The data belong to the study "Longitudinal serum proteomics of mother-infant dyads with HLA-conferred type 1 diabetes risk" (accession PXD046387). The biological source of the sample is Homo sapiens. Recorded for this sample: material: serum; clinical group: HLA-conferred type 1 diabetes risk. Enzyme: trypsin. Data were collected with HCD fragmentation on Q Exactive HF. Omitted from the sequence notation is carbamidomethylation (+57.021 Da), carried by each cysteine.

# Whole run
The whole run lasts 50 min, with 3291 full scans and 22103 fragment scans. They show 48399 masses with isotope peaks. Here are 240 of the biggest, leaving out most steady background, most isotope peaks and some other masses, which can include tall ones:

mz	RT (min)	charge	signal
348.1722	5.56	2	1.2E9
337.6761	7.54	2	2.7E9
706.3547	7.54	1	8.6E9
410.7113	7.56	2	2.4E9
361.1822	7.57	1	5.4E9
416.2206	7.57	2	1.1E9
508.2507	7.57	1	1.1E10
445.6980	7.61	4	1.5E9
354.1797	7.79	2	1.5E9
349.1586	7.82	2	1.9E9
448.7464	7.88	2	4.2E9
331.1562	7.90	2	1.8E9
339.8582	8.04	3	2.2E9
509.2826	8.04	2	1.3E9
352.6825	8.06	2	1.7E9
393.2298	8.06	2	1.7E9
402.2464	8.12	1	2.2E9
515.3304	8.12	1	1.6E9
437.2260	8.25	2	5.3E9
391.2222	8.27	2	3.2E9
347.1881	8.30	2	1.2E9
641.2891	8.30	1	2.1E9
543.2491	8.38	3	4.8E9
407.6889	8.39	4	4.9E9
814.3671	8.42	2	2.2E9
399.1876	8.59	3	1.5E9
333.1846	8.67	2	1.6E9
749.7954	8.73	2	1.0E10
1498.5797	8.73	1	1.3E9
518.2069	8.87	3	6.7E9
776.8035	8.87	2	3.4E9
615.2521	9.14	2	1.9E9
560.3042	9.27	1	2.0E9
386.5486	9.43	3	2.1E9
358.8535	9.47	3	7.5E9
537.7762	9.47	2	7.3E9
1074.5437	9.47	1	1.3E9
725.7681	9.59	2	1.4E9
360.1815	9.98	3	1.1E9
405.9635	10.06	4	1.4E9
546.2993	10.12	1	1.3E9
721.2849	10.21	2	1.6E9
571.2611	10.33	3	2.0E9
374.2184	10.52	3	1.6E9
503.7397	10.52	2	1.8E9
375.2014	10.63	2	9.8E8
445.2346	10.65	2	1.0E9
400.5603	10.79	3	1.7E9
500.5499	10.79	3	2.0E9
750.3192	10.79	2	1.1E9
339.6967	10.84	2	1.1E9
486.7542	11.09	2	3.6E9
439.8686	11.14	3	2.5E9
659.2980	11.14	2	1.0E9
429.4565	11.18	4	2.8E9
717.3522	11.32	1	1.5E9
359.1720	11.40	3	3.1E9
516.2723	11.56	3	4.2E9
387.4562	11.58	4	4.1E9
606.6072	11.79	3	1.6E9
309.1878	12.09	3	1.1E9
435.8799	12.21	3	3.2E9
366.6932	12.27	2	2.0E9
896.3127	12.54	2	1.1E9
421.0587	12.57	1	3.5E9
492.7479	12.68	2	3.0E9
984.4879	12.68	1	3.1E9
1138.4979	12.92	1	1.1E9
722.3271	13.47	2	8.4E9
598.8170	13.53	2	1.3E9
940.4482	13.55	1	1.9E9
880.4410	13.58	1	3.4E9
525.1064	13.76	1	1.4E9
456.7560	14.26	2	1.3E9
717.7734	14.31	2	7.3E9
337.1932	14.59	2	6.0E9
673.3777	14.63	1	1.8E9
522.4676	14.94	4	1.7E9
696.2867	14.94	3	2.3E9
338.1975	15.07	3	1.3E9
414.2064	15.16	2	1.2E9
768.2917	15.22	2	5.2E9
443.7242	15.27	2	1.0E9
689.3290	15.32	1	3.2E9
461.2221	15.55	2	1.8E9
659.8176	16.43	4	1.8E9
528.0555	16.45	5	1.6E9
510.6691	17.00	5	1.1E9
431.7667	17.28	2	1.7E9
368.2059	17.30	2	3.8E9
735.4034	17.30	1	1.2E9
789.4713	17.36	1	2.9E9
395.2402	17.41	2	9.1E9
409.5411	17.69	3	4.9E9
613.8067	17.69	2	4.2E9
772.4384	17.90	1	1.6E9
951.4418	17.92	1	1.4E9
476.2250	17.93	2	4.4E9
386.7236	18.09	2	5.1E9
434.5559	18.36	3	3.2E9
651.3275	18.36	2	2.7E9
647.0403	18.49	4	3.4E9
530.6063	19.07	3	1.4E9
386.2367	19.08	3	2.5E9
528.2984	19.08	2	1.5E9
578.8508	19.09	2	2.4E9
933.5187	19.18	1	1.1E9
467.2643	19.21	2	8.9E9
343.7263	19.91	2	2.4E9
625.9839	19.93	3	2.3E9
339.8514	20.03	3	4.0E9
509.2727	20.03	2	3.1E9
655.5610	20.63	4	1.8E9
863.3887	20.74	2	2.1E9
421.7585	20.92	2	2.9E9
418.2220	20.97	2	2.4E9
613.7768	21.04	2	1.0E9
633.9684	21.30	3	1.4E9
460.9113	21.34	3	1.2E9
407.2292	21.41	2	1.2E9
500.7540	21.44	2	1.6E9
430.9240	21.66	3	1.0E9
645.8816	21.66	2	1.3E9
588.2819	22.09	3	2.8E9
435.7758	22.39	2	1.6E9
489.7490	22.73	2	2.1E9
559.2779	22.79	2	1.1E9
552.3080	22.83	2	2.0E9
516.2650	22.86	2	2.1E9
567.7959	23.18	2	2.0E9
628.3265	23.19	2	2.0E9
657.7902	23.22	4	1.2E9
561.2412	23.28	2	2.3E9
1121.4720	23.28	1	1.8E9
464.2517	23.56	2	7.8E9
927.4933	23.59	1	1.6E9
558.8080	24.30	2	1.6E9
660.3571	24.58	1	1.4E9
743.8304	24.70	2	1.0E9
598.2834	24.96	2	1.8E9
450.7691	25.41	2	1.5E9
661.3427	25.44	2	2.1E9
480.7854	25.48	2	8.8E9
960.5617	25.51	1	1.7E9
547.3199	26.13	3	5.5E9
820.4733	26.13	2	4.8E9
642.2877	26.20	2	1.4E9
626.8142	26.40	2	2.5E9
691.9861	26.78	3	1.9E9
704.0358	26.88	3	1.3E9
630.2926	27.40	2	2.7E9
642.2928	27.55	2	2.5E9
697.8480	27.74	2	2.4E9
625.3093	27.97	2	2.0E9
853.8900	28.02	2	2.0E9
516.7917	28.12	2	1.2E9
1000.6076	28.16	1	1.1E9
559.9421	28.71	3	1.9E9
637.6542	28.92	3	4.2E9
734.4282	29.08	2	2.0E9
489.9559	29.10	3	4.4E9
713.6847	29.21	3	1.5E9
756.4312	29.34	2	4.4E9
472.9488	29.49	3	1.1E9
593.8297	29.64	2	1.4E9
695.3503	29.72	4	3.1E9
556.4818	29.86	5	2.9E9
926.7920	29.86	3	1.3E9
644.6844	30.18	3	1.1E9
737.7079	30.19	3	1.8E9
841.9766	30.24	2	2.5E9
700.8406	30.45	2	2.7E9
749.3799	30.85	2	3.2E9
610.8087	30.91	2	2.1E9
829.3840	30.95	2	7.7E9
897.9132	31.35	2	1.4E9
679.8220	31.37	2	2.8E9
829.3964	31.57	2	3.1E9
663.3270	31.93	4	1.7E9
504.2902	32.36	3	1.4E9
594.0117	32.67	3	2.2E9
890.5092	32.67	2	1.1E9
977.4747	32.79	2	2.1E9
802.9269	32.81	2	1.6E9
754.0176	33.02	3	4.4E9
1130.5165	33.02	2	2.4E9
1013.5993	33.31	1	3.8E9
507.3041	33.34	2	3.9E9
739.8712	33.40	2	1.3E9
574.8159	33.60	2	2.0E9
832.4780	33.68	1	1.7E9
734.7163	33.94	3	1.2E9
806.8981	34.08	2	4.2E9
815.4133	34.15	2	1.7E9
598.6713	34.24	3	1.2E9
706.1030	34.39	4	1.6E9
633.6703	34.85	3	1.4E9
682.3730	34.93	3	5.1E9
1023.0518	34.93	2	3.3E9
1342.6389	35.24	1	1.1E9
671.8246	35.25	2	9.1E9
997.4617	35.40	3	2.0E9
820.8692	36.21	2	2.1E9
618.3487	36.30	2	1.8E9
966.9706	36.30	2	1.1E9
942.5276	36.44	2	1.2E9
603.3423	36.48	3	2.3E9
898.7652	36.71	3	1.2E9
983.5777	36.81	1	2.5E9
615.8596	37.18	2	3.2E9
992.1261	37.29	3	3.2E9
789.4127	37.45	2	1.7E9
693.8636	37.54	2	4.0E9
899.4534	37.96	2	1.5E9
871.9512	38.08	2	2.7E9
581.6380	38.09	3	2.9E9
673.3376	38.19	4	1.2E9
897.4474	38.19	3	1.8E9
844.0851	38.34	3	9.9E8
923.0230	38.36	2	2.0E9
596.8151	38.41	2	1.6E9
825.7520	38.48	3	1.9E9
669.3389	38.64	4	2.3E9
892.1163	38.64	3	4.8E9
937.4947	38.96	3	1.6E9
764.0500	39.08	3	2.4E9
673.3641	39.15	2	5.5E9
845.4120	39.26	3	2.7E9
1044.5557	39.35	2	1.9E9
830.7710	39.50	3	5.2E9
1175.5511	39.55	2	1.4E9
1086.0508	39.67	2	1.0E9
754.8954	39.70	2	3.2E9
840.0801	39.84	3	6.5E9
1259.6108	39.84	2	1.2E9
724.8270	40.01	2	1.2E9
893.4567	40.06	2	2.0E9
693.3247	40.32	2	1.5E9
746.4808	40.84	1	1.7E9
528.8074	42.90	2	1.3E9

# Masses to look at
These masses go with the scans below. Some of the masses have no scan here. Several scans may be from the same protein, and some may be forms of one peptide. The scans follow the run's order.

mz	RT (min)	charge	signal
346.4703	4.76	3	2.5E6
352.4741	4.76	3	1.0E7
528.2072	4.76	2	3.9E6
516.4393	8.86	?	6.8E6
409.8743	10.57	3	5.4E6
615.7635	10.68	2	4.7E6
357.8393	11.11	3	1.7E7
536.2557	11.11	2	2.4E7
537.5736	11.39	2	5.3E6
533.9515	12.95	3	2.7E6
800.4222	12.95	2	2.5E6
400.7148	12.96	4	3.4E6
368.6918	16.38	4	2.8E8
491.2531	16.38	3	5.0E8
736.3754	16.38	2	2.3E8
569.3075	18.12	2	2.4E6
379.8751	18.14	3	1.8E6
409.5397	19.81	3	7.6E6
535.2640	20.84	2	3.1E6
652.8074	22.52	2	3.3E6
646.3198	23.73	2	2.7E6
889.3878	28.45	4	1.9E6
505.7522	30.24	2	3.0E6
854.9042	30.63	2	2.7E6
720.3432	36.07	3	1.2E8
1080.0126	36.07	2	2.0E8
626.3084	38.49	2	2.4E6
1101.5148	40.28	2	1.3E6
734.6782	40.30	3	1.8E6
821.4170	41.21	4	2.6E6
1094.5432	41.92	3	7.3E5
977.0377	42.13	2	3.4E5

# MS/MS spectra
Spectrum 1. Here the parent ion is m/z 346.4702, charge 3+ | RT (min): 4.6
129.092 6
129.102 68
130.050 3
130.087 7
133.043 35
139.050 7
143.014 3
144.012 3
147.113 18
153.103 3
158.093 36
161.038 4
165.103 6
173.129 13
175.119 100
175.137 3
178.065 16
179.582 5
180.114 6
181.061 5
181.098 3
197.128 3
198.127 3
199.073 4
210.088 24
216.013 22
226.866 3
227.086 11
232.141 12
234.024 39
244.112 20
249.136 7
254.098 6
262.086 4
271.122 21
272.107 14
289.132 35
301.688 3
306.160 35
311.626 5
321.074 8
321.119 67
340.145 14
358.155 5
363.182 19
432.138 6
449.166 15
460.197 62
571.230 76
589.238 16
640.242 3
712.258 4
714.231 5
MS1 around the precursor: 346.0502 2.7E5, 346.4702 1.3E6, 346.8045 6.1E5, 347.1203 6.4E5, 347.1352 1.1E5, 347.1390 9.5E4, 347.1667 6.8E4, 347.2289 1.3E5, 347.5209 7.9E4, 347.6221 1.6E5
Annotation: 175.119 [y1]; 306.160 [y2]; 363.182 [y3]; 460.197 [y4]; 589.238 [y5]; 289.132 [b2]; 449.166 [b3]; 158.093 [y1-NH3]; 571.230 [y5-H2O]; 271.122 [b2-H2O]; 272.107 [b2-NH3]; 714.231 [b6-H2O]; 133.043 [Imm-C(cam)]
Proposed sequence: KCCED(-h2o)GMR (90%)
Protein: Complement C3 (C3, P01024)

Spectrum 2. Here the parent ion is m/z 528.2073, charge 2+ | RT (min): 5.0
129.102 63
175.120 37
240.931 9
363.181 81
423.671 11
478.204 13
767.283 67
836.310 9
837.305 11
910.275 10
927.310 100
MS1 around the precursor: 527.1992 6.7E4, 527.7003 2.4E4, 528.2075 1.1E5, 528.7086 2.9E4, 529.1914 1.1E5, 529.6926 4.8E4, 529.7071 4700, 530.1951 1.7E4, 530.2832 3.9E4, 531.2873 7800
Compared with scan 1, this peptide measures about 18.01 Da heavier. The peaks in common include that scan's y1 and y3. Shifted by that mass: scan 1's y4 to 478.204.
Annotation: 175.120 [y1]; 363.181 [y3]; 478.204 [y4]; 767.283 [y6]; 927.310 [y7]; 910.275 [y7-NH3]
Proposed sequence: KCCEDGMR (99%)
Protein: Complement C3 (C3, P01024)

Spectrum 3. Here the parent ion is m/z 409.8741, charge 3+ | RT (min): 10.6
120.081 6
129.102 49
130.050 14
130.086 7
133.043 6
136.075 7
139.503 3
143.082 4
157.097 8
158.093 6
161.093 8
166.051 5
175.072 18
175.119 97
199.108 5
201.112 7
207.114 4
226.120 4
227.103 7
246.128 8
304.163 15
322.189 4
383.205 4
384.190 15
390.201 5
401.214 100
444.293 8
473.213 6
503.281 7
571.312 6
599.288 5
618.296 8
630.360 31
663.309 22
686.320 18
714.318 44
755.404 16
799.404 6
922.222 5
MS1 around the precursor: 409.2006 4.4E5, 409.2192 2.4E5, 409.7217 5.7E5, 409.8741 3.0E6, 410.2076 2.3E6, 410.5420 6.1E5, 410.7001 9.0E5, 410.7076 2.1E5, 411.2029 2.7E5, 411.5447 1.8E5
Annotation: 175.119 [y1]; 304.163 [y2]; 401.214 [y3]; 201.112 [y3 2+]; 571.312 [y5]; 755.404 [y7]; 473.213 [b4]; 714.318 [b7]; 158.093 [y1-NH3]; 383.205 [y3-H2O]; 384.190 [y3-NH3]; 175.072 [a2]; 686.320 [a7]; 199.108 [int. PE-CO]; 227.103 [int. PE]
Proposed sequence: DSNRPSGIPER (99%)
Protein: Immunoglobulin lambda variable 3-9 (IGLV3-9, A0A075B6K5) (or a close relative)

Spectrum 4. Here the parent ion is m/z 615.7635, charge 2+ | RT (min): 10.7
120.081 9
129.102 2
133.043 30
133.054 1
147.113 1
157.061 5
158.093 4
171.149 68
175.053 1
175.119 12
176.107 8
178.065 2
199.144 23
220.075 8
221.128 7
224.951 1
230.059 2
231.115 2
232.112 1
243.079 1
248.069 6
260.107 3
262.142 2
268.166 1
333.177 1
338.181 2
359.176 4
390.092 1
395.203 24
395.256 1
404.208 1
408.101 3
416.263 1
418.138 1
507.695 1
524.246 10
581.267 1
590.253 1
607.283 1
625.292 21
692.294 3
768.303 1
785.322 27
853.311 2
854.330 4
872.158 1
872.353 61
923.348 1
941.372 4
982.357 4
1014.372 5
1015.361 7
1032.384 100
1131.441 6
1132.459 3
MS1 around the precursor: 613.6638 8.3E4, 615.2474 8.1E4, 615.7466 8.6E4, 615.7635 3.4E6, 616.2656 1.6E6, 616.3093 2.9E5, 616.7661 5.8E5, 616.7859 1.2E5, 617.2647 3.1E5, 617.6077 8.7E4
Annotation: 175.119 [y1]; 338.181 [y2]; 395.203 [y3]; 524.246 [y4]; 625.292 [y5]; 785.322 [y6]; 872.353 [y7]; 1032.384 [y8]; 199.144 [b2]; 359.176 [b3]; 158.093 [y1-NH3]; 607.283 [y5-H2O]; 1014.372 [y8-H2O]; 1015.361 [y8-NH3]; 507.695 [y8-H2O 2+]; 171.149 [a2]; 220.075 [int. CS-CO]; 230.059 [int. CS-H2O]; 232.112 [int. VC-CO]; 248.069 [int. CS]; 260.107 [int. VC]; 390.092 [int. CSC-H2O]; 408.101 [int. CSC]; 133.043 [Imm-C(cam)]
Proposed sequence: VVCSCTEGYR (99%)
Protein: Coagulation factor IX (F9, P00740)

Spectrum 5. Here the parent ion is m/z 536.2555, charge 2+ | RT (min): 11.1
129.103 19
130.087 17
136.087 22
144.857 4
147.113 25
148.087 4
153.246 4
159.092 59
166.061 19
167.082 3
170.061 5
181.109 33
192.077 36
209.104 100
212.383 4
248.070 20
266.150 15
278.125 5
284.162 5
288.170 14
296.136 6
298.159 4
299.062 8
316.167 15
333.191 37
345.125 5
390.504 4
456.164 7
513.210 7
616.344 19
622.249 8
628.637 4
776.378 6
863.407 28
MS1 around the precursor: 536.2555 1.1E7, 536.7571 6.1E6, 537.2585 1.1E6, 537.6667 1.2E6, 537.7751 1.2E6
Annotation: 147.113 [y1]; 333.191 [y2]; 616.344 [y5]; 776.378 [y6]; 863.407 [y7]; 209.104 [b2]; 296.136 [b3]; 456.164 [b4]; 129.103 [y1-H2O]; 130.087 [y1-NH3]; 316.167 [y2-NH3]; 278.125 [b3-H2O]; 622.249 [b6-H2O]; 181.109 [a2]; 248.070 [int. SC]; 266.150 [int. PSV-H2O]; 284.162 [int. PSV]; 345.125 [int. SCP]; 159.092 [Imm-W]
Proposed sequence: AHSCPSVWK (99%)
Protein: Vitamin K-dependent protein S (PROS1, P07225)

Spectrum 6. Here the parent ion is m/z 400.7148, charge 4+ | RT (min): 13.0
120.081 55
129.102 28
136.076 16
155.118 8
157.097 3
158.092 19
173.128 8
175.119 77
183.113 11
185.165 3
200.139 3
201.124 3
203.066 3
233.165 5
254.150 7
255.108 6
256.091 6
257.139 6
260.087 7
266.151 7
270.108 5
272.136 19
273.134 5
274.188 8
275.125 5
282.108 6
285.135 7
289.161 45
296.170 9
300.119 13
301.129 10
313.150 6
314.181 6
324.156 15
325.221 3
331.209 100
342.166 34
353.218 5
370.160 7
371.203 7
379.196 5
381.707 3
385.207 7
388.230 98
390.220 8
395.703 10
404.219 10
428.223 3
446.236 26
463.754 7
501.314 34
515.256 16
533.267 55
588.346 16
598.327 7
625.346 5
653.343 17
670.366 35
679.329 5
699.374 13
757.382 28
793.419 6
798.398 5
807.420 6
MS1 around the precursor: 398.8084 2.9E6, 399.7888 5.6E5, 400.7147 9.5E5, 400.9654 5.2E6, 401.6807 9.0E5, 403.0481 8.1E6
Annotation: 175.119 [y1]; 274.188 [y2]; 331.209 [y3]; 446.236 [y4]; 533.267 [y5]; 793.419 [y7]; 200.139 [b2]; 670.366 [b6]; 807.420 [b7]; 404.219 [b7 2+]; 158.092 [y1-NH3]; 314.181 [y3-NH3]; 428.223 [y4-H2O]; 515.256 [y5-H2O]; 183.113 [b2-NH3]; 254.150 [b3-NH3]; 353.218 [b4-NH3]; 653.343 [b6-NH3]; 395.703 [b7-NH3 2+]; 129.102 [int. GV-CO]; 157.097 [int. GV]; 173.128 [int. IS-CO]; 201.124 [int. IS]; 203.066 [int. SD]; 257.139 [int. HF-CO]; 260.087 [int. SDG]; 273.134 [int. YH-CO]; 275.125 [int. HH]; 285.135 [int. HF]; 301.129 [int. YH]; 120.081 [Imm-F]; 136.076 [Imm-Y]
Proposed sequence: KAAVYHHFISDGVR (99%)
Protein: Complement C3 (C3, P01024)

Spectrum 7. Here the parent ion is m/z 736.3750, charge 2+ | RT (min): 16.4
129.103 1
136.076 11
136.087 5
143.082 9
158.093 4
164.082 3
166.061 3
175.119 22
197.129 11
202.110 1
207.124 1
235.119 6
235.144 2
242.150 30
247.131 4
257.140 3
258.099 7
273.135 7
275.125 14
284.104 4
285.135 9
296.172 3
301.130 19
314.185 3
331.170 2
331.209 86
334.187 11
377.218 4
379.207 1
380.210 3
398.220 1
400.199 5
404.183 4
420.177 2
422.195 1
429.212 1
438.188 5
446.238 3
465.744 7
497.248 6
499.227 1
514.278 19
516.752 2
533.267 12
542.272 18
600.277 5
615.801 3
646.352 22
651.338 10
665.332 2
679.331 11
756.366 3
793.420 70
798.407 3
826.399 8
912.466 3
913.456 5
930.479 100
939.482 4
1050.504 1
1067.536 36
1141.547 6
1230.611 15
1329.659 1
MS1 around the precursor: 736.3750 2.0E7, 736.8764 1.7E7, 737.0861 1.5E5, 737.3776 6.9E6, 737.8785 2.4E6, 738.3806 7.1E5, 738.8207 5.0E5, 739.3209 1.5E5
Compared with scan 6, this peptide measures about 128.09 Da lighter. The peaks in common include scan 6's y1, y3, y4, y5 and y7. Moved by the same mass: that scan's b6 to 542.272 (b5 here), b7 to 679.331 (b6 here).
Annotation: 175.119 [y1]; 331.209 [y3]; 446.238 [y4]; 533.267 [y5]; 646.352 [y6]; 793.420 [y7]; 930.479 [y8]; 465.744 [y8 2+]; 1067.536 [y9]; 1230.611 [y10]; 615.801 [y10 2+]; 1329.659 [y11]; 665.332 [y11 2+]; 143.082 [b2]; 242.150 [b3]; 542.272 [b5]; 679.331 [b6]; 826.399 [b7]; 939.482 [b8]; 1141.547 [b10]; 158.093 [y1-NH3]; 314.185 [y3-NH3]; 429.212 [y4-NH3]; 912.466 [y8-H2O]; 913.456 [y8-NH3]; 1050.504 [y9-NH3]; 514.278 [a5]; 651.338 [a6]; 798.407 [a7]; 247.131 [int. HH-CO]; 257.140 [int. HF-CO]; 273.135 [int. YH-CO]; 275.125 [int. HH]; 285.135 [int. HF]; 301.130 [int. YH]; 398.220 [int. HFI]; 400.199 [int. VYH]; 422.195 [int. HHF]; 438.188 [int. YHH]; 136.076 [Imm-Y]
Proposed sequence: AAVYHHFISDGVR (99%)
Protein: Complement C3 (C3, P01024)

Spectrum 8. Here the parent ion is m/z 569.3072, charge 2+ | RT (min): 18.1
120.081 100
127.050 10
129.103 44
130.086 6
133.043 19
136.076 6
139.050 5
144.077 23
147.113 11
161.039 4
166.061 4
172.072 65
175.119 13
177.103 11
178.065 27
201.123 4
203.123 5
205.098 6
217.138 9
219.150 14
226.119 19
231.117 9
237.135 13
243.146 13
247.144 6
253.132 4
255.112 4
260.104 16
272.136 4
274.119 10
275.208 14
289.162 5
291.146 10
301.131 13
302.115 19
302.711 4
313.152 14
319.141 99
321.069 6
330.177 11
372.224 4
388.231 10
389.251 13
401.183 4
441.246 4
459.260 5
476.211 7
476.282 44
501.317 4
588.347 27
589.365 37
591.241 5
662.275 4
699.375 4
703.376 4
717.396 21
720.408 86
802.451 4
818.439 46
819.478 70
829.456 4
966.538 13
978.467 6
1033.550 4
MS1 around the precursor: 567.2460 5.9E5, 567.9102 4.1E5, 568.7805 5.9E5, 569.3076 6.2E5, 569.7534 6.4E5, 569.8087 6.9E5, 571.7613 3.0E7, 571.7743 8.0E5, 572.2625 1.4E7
Annotation: 147.113 [y1]; 275.208 [y2]; 389.251 [y3]; 476.282 [y4]; 589.365 [y5]; 720.408 [y6]; 819.478 [y7]; 966.538 [y8]; 172.072 [b2]; 319.141 [b3]; 129.103 [y1-H2O]; 130.086 [y1-NH3]; 372.224 [y3-NH3]; 459.260 [y4-NH3]; 703.376 [y6-NH3]; 802.451 [y7-NH3]; 301.131 [b3-H2O]; 302.115 [b3-NH3]; 401.183 [b4-NH3]; 144.077 [a2]; 291.146 [a3]; 177.103 [int. GF-CO]; 201.123 [int. LS]; 203.123 [int. VM-CO]; 205.098 [int. GF]; 219.150 [int. FV-CO]; 231.117 [int. VM]; 243.146 [int. NK]; 247.144 [int. FV]; 330.177 [int. SNK]; 120.081 [Imm-F]
Proposed sequence: NGFVMLSNKK (99%)
Protein: Vitamin K-dependent protein S (PROS1, P07225)
Further peaks fit a co-eluting peptide: CCTESLVNR (2+, m/z 569.75): 175.119 [y1]; 289.162 [y2]; 321.069 [b2]; 388.231 [y3]; 501.317 [y4]; 588.347 [y5]; 818.439 [y7]; 978.467 [y8]

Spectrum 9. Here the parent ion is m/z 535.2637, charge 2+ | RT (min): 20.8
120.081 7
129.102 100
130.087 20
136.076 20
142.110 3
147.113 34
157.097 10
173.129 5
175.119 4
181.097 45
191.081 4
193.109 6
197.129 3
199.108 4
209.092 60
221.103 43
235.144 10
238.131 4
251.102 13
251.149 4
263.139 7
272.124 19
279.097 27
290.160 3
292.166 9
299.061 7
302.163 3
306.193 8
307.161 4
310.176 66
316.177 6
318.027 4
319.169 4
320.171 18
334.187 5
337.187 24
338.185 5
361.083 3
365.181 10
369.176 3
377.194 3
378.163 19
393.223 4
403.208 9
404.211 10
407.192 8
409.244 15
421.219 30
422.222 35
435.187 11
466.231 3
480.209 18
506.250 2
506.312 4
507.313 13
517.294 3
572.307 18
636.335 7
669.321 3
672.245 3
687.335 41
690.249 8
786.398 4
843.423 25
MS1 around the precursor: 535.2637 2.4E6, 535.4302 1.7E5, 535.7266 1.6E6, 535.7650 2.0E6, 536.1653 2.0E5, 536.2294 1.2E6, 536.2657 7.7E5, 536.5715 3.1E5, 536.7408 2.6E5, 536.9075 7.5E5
Annotation: 147.113 [y1]; 310.176 [y2]; 409.244 [y3]; 572.307 [y4]; 687.335 [y5]; 786.398 [y6]; 843.423 [y7]; 129.102 [y1-H2O]; 130.087 [y1-NH3]; 292.166 [y2-H2O]; 669.321 [y5-H2O]; 209.092 [b2-H2O]; 365.181 [b4-H2O]; 480.209 [b5-H2O]; 199.108 [a2]; 157.097 [int. GV]; 235.144 [int. YV-CO]; 251.102 [int. DY-CO]; 263.139 [int. YV]; 272.124 [int. GVD]; 279.097 [int. DY]; 369.176 [int. PGVD]; 378.163 [int. VDY]; 435.187 [int. GVDY]; 136.076 [Imm-Y]
Proposed sequence: EPGVDYVYK (99%)
Protein: Complement C3 (C3, P01024)

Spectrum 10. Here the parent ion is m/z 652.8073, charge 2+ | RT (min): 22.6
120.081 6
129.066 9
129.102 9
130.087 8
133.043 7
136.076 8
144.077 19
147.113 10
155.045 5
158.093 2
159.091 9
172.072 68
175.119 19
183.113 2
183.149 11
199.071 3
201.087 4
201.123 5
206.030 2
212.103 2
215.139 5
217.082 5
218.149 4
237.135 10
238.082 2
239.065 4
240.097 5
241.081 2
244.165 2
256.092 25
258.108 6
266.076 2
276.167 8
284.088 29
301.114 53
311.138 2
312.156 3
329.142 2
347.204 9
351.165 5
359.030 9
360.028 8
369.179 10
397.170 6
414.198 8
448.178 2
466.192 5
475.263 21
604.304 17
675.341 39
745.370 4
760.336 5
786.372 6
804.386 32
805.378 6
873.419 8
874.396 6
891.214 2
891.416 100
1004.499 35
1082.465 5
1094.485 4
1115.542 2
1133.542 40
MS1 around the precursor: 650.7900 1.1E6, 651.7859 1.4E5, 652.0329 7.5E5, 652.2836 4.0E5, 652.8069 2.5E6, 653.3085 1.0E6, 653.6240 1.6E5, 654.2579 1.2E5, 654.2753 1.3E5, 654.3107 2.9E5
Annotation: 175.119 [y1]; 276.167 [y2]; 347.204 [y3]; 475.263 [y4]; 604.304 [y5]; 675.341 [y6]; 804.386 [y7]; 891.416 [y8]; 1004.499 [y9]; 1133.542 [y10]; 172.072 [b1]; 301.114 [b2]; 414.198 [b3]; 158.093 [y1-NH3]; 786.372 [y7-H2O]; 874.396 [y8-NH3]; 1115.542 [y10-H2O]; 284.088 [b2-NH3]; 397.170 [b3-NH3]; 144.077 [a1]; 183.113 [int. LS-H2O]; 199.071 [int. SE-H2O]; 201.087 [int. EA]; 201.123 [int. LS]; 217.082 [int. SE]; 240.097 [int. EQ-H2O]; 258.108 [int. EQ]
Proposed sequence: (carb)-QELSEAEQATR (80%)
Protein: Complement C3 (C3, P01024), if the peptide is right

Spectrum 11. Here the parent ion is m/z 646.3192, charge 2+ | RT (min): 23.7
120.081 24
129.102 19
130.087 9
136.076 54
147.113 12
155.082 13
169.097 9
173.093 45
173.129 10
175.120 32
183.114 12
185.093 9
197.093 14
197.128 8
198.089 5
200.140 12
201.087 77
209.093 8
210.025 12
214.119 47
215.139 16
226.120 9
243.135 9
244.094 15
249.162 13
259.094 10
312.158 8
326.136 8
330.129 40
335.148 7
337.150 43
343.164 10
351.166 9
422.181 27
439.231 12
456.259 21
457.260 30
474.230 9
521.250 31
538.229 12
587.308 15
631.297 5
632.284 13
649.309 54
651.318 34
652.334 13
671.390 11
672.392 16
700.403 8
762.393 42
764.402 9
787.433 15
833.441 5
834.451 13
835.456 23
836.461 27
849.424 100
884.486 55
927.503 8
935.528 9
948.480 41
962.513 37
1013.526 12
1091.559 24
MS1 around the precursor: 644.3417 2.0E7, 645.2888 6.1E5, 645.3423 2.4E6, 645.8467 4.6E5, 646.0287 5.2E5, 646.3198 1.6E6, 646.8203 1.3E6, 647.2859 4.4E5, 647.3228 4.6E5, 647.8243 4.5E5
Annotation: 175.120 [y1]; 335.148 [y2]; 422.181 [y3]; 521.250 [y4]; 649.309 [y5]; 762.393 [y6]; 849.424 [y7]; 962.513 [y8]; 1091.559 [y9]; 201.087 [b2]; 330.129 [b3]; 631.297 [y5-H2O]; 632.284 [y5-NH3]; 173.093 [a2]
Proposed sequence: AEELSIQVSCR (99%)
Protein: Lymphatic vessel endothelial hyaluronic acid receptor 1 (LYVE1, Q9Y5Y7)

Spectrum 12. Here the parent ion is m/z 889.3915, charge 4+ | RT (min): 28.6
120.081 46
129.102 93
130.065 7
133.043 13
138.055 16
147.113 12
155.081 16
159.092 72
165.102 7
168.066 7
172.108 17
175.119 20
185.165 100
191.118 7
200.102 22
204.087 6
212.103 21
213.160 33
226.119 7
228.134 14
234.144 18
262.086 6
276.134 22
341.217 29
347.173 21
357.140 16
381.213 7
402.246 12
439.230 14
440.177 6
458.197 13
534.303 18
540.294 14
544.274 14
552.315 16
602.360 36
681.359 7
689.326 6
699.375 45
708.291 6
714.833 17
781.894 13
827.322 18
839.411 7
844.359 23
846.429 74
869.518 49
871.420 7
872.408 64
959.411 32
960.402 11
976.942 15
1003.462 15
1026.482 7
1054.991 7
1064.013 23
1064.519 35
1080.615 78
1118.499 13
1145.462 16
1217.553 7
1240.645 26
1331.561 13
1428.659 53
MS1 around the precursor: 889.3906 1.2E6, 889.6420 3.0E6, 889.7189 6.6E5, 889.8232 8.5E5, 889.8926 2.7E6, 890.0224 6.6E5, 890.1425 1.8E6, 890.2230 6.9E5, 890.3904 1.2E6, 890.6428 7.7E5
Annotation: 175.119 [y1]; 402.246 [y4]; 602.360 [y6]; 869.518 [y9]; 1080.615 [y11]; 1240.645 [y12]; 781.894 [y16 2+]; 839.411 [y17 2+]; 976.942 [y19 2+]; 1026.482 [y20 2+]; 844.359 [b7]; 1145.462 [b9]; 827.322 [b7-NH3]; 228.134 [int. GAV]; 341.217 [int. LGAV]; 133.043 [Imm-C(cam)]; 159.092 [Imm-W]
Proposed sequence: QCRPNGMWDGETAVCDN(deam)GAGHCPNPGISLGAVR (90%)
Protein: Complement C2 (C2, P06681)

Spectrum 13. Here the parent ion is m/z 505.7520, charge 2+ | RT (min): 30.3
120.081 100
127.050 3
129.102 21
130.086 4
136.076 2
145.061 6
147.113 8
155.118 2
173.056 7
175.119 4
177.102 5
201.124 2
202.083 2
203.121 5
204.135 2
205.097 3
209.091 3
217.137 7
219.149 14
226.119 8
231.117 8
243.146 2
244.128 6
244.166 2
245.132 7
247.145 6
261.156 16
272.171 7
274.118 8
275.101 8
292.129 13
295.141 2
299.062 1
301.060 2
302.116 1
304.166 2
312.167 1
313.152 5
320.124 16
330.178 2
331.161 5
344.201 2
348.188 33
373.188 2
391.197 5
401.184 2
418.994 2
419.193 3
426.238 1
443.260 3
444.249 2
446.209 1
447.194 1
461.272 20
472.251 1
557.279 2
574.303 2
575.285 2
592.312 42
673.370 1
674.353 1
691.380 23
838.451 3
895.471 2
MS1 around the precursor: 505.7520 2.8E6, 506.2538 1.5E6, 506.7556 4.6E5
Annotation: 147.113 [y1]; 261.156 [y2]; 348.188 [y3]; 461.272 [y4]; 592.312 [y5]; 691.380 [y6]; 838.451 [y7]; 895.471 [y8]; 173.056 [b2]; 320.124 [b3]; 419.193 [b4]; 129.102 [y1-H2O]; 130.086 [y1-NH3]; 243.146 [y2-H2O]; 244.128 [y2-NH3]; 330.178 [y3-H2O]; 331.161 [y3-NH3]; 443.260 [y4-H2O]; 444.249 [y4-NH3]; 574.303 [y5-H2O]; 575.285 [y5-NH3]; 673.370 [y6-H2O]; 674.353 [y6-NH3]; 302.116 [b3-H2O]; 401.184 [b4-H2O]; 145.061 [a2]; 292.129 [a3]; 391.197 [a4]; 177.102 [int. GF-CO]; 201.124 [int. LS]; 202.083 [int. SN]; 203.121 [int. VM-CO]; 205.097 [int. GF]; 217.137 [int. ML-CO]; 219.149 [int. FV-CO]; 231.117 [int. VM]; 245.132 [int. ML]; 247.145 [int. FV]; 304.166 [int. GFV]; 344.201 [int. VML]; 446.209 [int. MLSN]; 120.081 [Imm-F]
Proposed sequence: N(deam)GFVMLSNK (99%)
Protein: Vitamin K-dependent protein S (PROS1, P07225)

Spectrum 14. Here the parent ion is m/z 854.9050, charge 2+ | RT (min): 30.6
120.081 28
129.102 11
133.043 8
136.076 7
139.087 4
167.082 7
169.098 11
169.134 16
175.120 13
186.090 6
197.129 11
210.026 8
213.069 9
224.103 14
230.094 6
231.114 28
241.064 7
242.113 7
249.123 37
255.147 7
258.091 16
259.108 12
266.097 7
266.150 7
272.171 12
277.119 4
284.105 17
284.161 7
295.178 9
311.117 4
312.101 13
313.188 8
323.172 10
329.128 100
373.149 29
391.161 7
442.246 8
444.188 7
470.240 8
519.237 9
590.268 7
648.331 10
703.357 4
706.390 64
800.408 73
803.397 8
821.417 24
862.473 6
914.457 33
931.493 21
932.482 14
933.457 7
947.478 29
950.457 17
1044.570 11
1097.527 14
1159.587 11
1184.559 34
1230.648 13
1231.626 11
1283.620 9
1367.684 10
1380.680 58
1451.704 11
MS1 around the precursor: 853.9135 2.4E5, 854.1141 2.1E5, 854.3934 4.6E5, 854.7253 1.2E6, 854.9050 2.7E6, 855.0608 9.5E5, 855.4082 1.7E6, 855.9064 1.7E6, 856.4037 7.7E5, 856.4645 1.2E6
Annotation: 175.120 [y1]; 272.171 [y2]; 706.390 [y6]; 821.417 [y7]; 950.457 [y8]; 1097.527 [y9]; 1184.559 [y10]; 1283.620 [y11]; 1380.680 [y12]; 258.091 [b2]; 329.128 [b3]; 255.147 [y2-NH3]; 311.117 [b3-H2O]; 133.043 [a1]; 230.094 [a2]; 169.098 [int. PA]; 169.134 [int. PV-CO]; 197.129 [int. PV]; 249.123 [int. FE-CO]; 259.108 [int. FE-H2O]; 266.150 [int. PAP]; 277.119 [int. FE]; 284.161 [int. PVS]; 120.081 [Imm-F]; 136.076 [Imm-Y]
Proposed sequence: CPAPVSFEN(deam)GIYTPR (99%)
Protein: Complement C2 (C2, P06681)

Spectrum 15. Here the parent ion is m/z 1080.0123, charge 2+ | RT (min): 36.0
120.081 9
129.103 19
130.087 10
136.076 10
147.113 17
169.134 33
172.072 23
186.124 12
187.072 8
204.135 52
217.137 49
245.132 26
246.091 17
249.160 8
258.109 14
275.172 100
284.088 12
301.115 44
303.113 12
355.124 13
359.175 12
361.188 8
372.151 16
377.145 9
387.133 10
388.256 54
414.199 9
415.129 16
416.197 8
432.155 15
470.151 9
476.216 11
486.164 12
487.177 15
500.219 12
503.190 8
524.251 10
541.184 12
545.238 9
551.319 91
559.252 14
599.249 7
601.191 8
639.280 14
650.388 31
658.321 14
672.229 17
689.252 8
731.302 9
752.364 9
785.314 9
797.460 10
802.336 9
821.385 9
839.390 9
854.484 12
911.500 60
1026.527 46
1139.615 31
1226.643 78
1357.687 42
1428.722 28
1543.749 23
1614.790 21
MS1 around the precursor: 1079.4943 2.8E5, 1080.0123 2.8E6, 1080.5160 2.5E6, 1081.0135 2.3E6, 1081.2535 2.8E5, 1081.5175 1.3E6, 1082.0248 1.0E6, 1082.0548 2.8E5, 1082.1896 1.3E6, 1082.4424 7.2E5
Annotation: 147.113 [y1]; 204.135 [y2]; 275.172 [y3]; 388.256 [y4]; 551.319 [y5]; 650.388 [y6]; 797.460 [y7]; 854.484 [y8]; 911.500 [y9]; 1026.527 [y10]; 1139.615 [y11]; 1226.643 [y12]; 1357.687 [y13]; 1428.722 [y14]; 1543.749 [y15]; 1614.790 [y16]; 245.132 [b2]; 359.175 [b3]; 416.197 [b4]; 545.238 [b5]; 731.302 [b7]; 802.336 [b8]; 129.103 [y1-H2O]; 130.087 [y1-NH3]; 186.124 [y2-H2O]; 599.249 [b6-NH3]; 785.314 [b8-NH3]; 217.137 [a2]; 172.072 [int. NG]; 187.072 [int. GE]; 246.091 [int. MN]; 258.109 [int. GEA]; 301.115 [int. NGE]; 303.113 [int. MNG]; 361.188 [int. GGFV]; 372.151 [int. NGEA]; 377.145 [int. DGGF]; 432.155 [int. MNGE]; 120.081 [Imm-F]; 136.076 [Imm-Y]
Proposed sequence: IMNGEADAMSLDGGFVYIAGK (99%)
Protein: Serotransferrin (TF, P02787)

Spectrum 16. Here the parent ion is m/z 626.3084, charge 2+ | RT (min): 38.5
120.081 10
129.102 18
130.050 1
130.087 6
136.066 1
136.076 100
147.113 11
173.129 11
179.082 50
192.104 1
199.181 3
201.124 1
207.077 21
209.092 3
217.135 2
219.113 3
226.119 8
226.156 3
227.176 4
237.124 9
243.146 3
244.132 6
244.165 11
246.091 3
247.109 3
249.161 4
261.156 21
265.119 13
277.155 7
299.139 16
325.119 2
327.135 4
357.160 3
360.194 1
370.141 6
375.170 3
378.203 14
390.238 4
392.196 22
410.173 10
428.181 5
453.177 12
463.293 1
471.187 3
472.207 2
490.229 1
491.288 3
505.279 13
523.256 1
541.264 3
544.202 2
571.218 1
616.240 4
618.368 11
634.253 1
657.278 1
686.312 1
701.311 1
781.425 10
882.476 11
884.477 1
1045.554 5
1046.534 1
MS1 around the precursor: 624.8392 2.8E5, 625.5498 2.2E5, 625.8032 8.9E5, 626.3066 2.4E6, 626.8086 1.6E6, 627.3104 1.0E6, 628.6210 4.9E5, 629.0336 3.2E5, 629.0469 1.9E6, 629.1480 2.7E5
Annotation: 147.113 [y1]; 261.156 [y2]; 392.196 [y3]; 505.279 [y4]; 618.368 [y5]; 781.425 [y6]; 882.476 [y7]; 207.077 [b1]; 370.141 [b2]; 471.187 [b3]; 634.253 [b4]; 129.102 [y1-H2O]; 130.087 [y1-NH3]; 243.146 [y2-H2O]; 244.132 [y2-NH3]; 375.170 [y3-NH3]; 453.177 [b3-H2O]; 616.240 [b4-H2O]; 179.082 [a1]; 199.181 [int. LI-CO]; 227.176 [int. LI]; 237.124 [int. YT-CO]; 246.091 [int. MN]; 247.109 [int. YT-H2O]; 249.161 [int. YL-CO]; 265.119 [int. YT]; 277.155 [int. YL]; 360.194 [int. TYL-H2O]; 378.203 [int. TYL]; 390.238 [int. YLI]; 410.173 [int. YTY-H2O]; 428.181 [int. YTY]; 491.288 [int. TYLI]; 541.264 [int. YTYL]; 136.076 [Imm-Y]
Proposed sequence: (carb)-YYTYLIMNK (90%)
Protein: Complement C3 (C3, P01024)

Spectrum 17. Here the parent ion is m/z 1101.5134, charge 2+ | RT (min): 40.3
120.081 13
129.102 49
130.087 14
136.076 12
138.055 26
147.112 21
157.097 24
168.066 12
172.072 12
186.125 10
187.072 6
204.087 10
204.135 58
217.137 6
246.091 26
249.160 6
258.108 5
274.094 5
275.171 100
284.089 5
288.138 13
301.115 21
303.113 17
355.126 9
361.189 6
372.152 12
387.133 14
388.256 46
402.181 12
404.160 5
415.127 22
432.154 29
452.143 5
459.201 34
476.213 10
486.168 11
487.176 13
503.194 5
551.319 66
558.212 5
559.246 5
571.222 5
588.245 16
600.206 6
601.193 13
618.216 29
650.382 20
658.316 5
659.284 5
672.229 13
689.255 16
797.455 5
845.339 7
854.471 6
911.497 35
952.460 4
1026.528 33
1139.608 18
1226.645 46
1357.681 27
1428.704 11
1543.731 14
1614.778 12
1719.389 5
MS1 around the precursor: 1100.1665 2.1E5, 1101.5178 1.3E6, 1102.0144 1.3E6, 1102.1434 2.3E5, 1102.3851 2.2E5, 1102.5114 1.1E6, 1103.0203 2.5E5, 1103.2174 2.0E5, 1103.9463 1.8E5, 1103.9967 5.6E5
Compared with scan 15, the neutral mass is about 43.00 Da heavier. Recurring here: scan 15's y9, y10, y11, y12, y13, y14, y15 and y16. Shifted by that mass: that scan's b2 to 288.138, b3 to 402.181, b4 to 459.201, b5 to 588.245, b8 to 845.339.
Annotation: 147.112 [y1]; 204.135 [y2]; 275.171 [y3]; 388.256 [y4]; 551.319 [y5]; 650.382 [y6]; 797.455 [y7]; 854.471 [y8]; 911.497 [y9]; 1026.528 [y10]; 1139.608 [y11]; 1226.645 [y12]; 1357.681 [y13]; 1428.704 [y14]; 1543.731 [y15]; 1614.778 [y16]; 157.097 [b1]; 288.138 [b2]; 402.181 [b3]; 459.201 [b4]; 588.245 [b5]; 659.284 [b6]; 845.339 [b8]; 130.087 [y1-NH3]; 186.125 [y2-H2O]; 571.222 [b5-NH3]; 129.102 [a1]; 172.072 [int. NG]; 187.072 [int. GE]; 246.091 [int. MN]; 258.108 [int. GEA]; 301.115 [int. NGE]; 303.113 [int. MNG]; 361.189 [int. GGFV]; 372.152 [int. NGEA]; 432.154 [int. MNGE]; 120.081 [Imm-F]; 136.076 [Imm-Y]
Proposed sequence: (carb)-IMNGEADAMSLDGGFVYIAGK (85%)
Protein: Serotransferrin (TF, P02787)

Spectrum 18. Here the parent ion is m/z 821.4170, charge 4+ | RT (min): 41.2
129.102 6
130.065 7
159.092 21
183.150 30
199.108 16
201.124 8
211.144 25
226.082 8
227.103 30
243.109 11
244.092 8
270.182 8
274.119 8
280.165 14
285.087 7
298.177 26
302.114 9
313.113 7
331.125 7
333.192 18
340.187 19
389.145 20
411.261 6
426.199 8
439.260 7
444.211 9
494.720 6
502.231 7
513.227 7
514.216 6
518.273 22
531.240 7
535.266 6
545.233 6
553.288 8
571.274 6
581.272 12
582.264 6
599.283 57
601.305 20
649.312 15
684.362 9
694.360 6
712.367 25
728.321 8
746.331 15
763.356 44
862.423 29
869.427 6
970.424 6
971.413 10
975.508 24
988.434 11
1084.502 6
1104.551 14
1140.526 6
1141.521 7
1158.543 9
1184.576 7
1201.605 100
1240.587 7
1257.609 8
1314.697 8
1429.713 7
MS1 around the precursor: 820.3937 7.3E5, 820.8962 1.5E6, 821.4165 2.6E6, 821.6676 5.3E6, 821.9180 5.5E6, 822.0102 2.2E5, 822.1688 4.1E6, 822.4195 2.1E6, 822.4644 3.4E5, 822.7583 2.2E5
Annotation: 333.192 [y2]; 518.273 [y4]; 649.312 [y5]; 763.356 [y6]; 862.423 [y7]; 975.508 [y8]; 1104.551 [y9]; 1201.605 [y10]; 601.305 [y10 2+]; 1314.697 [y11]; 1429.713 [y12]; 244.092 [b2]; 331.125 [b3]; 444.211 [b4]; 531.240 [b5]; 746.331 [b7]; 988.434 [b9]; 1158.543 [b11]; 1257.609 [b12]; 129.102 [y1-H2O]; 1184.576 [y10-NH3]; 226.082 [b2-H2O]; 313.113 [b3-H2O]; 426.199 [b4-H2O]; 513.227 [b5-H2O]; 514.216 [b5-NH3]; 728.321 [b7-H2O]; 970.424 [b9-H2O]; 971.413 [b9-NH3]; 1140.526 [b11-H2O]; 1141.521 [b11-NH3]; 1240.587 [b12-NH3]; 183.150 [int. LP-CO]; 199.108 [int. PE-CO]; 201.124 [int. SL]; 211.144 [int. LP]; 227.103 [int. PE]; 243.109 [int. QN]; 270.182 [int. LGV]; 274.119 [int. SW]; 280.165 [int. PLS-H2O]; 298.177 [int. PLS]; 302.114 [int. WD]; 340.187 [int. IPE]; 389.145 [int. SWD]; 411.261 [int. LPLS]; 502.231 [int. LSWD]; 599.283 [int. PLSWD]; 712.367 [int. PLSWDI]; 159.092 [Imm-W]
Proposed sequence: QDSLSSQNQLGVLPLSWDIPELVNMGQWK (99%)
Protein: Complement C3 (C3, P01024)

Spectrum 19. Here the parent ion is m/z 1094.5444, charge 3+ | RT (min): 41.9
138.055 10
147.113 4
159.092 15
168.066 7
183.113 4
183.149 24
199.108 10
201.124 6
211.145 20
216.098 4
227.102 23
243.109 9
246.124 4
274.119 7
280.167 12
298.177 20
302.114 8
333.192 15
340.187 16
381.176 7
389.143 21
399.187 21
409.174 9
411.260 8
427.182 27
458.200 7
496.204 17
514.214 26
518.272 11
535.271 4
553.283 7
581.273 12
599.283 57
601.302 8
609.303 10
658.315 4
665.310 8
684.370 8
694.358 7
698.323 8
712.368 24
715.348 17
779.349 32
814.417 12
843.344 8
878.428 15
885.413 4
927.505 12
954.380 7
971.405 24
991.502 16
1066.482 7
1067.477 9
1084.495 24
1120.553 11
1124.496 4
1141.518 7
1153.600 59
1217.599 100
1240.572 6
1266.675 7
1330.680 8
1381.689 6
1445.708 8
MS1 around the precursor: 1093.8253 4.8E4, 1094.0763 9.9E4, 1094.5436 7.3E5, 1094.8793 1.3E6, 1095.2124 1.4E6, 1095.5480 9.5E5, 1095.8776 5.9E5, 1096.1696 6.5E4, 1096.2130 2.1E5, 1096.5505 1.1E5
Annotation: 147.113 [y1]; 333.192 [y2]; 518.272 [y4]; 665.310 [y5]; 779.349 [y6]; 991.502 [y8]; 1120.553 [y9]; 1217.599 [y10]; 609.303 [y10 2+]; 1330.680 [y11]; 1445.708 [y12]; 427.182 [b4]; 514.214 [b5]; 843.344 [b8]; 971.405 [b9]; 1084.495 [b10]; 1141.518 [b11]; 1240.572 [b12]; 715.348 [y6-CH4SO]; 814.417 [y7-CH4SO]; 927.505 [y8-CH4SO]; 1153.600 [y10-CH4SO]; 409.174 [b4-H2O]; 496.204 [b5-H2O]; 954.380 [b9-NH3]; 1066.482 [b10-H2O]; 399.187 [a4]; 183.113 [int. SL-H2O]; 183.149 [int. LP-CO]; 199.108 [int. PE-CO]; 201.124 [int. SL]; 211.145 [int. LP]; 216.098 [int. SQ]; 227.102 [int. PE]; 243.109 [int. QN]; 246.124 [int. SW-CO]; 274.119 [int. SW]; 280.167 [int. PLS-H2O]; 298.177 [int. PLS]; 302.114 [int. WD]; 340.187 [int. IPE]; 389.143 [int. SWD]; 411.260 [int. LPLS]; 458.200 [int. SQNQ]; 599.283 [int. PLSWD]; 712.368 [int. PLSWDI]; 159.092 [Imm-W]
Proposed sequence: (pyro)-QDSLSSQNQLGVLPLSWDIPELVNM(ox)GQWK (99%)
Protein: Complement C3 (C3, P01024)

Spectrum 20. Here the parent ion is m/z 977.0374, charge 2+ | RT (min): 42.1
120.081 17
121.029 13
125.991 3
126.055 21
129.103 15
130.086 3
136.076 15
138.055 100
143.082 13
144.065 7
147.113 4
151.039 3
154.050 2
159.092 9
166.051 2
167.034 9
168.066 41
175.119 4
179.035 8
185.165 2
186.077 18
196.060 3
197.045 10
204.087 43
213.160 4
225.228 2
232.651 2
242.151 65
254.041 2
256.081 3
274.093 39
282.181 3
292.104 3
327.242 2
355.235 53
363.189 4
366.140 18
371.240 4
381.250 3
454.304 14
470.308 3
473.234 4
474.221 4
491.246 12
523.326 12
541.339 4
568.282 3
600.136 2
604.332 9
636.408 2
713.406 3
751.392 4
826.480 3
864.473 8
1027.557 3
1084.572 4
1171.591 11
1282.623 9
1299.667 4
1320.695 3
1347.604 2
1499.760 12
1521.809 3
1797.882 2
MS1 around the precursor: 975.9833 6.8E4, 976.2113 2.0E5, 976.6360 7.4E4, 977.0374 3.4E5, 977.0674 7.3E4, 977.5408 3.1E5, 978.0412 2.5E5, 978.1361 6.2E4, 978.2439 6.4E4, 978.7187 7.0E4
Annotation: 147.113 [y1]; 363.189 [y3]; 491.246 [y4]; 604.332 [y5]; 751.392 [y6]; 864.473 [y7]; 1027.557 [y8]; 1084.572 [y9]; 1171.591 [y10]; 1299.667 [y11]; 1499.760 [y13]; 143.082 [b1]; 242.151 [b2]; 355.235 [b3]; 454.304 [b4]; 541.339 [b5]; 129.103 [y1-H2O]; 130.086 [y1-NH3]; 473.234 [y4-H2O]; 474.221 [y4-NH3]; 1282.623 [y11-NH3]; 523.326 [b5-H2O]; 636.408 [b6-H2O]; 327.242 [a3]; 185.165 [int. VL-CO]; 213.160 [int. VL]; 120.081 [Imm-F]; 136.076 [Imm-Y]
Proposed sequence: (carb)-VVLVSLQSGYLFIQTDK (90%)
Protein: Complement C3 (C3, P01024)

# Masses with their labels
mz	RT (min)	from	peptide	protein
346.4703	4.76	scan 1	KCCED(-h2o)GMR	C3
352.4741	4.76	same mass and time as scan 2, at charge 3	KCCEDGMR	C3
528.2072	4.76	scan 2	KCCEDGMR	C3
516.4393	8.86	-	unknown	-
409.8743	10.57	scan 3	DSNRPSGIPER	IGLV3-9 (or a close relative)
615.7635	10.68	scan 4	VVCSCTEGYR	F9
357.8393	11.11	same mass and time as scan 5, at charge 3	AHSCPSVWK	PROS1
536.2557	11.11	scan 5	AHSCPSVWK	PROS1
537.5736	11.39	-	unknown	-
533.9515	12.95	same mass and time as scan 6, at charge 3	KAAVYHHFISDGVR	C3
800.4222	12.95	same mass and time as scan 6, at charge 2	KAAVYHHFISDGVR	C3
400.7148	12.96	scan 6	KAAVYHHFISDGVR	C3
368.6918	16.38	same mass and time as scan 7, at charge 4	AAVYHHFISDGVR	C3
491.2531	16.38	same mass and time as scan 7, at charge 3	AAVYHHFISDGVR	C3
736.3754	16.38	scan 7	AAVYHHFISDGVR	C3
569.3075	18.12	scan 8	NGFVMLSNKK	PROS1
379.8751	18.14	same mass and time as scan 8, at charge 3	NGFVMLSNKK	PROS1
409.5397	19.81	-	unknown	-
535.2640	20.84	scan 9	EPGVDYVYK	C3
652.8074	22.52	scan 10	(carb)-QELSEAEQATR (uncertain)	C3, if the peptide is right
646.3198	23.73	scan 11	AEELSIQVSCR	LYVE1
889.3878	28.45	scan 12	QCRPNGMWDGETAVCDN(deam)GAGHCPNPGISLGAVR	C2
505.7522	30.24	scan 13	N(deam)GFVMLSNK	PROS1
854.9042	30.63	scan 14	CPAPVSFEN(deam)GIYTPR	C2
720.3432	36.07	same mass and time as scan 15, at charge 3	IMNGEADAMSLDGGFVYIAGK	TF
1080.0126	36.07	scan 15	IMNGEADAMSLDGGFVYIAGK	TF
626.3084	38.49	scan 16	(carb)-YYTYLIMNK	C3
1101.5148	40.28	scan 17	(carb)-IMNGEADAMSLDGGFVYIAGK	TF
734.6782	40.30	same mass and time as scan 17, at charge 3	(carb)-IMNGEADAMSLDGGFVYIAGK	TF
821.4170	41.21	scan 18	QDSLSSQNQLGVLPLSWDIPELVNMGQWK	C3
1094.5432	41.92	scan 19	(pyro)-QDSLSSQNQLGVLPLSWDIPELVNM(ox)GQWK	C3
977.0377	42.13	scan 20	(carb)-VVLVSLQSGYLFIQTDK	C3

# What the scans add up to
- Scans 1, 2, 6, 7, 9, 16, 18, 19 and 20: 7 peptides of Complement C3 (C3, P01024). These scans cover residues 120-136, 177-205, 489-497, 692-699, 913-926 and 1538-1546 of its 1663 residues. Scan 10 may belong here too.
- Scans 5, 8 and 13: 3 peptides of Vitamin K-dependent protein S (PROS1, P07225). These scans cover residues 188-197 and 663-671 of its 676 residues.
- Scans 12 and 14: 2 peptides of Complement C2 (C2, P06681). These scans cover residues 89-103 and 130-162 of its 752 residues.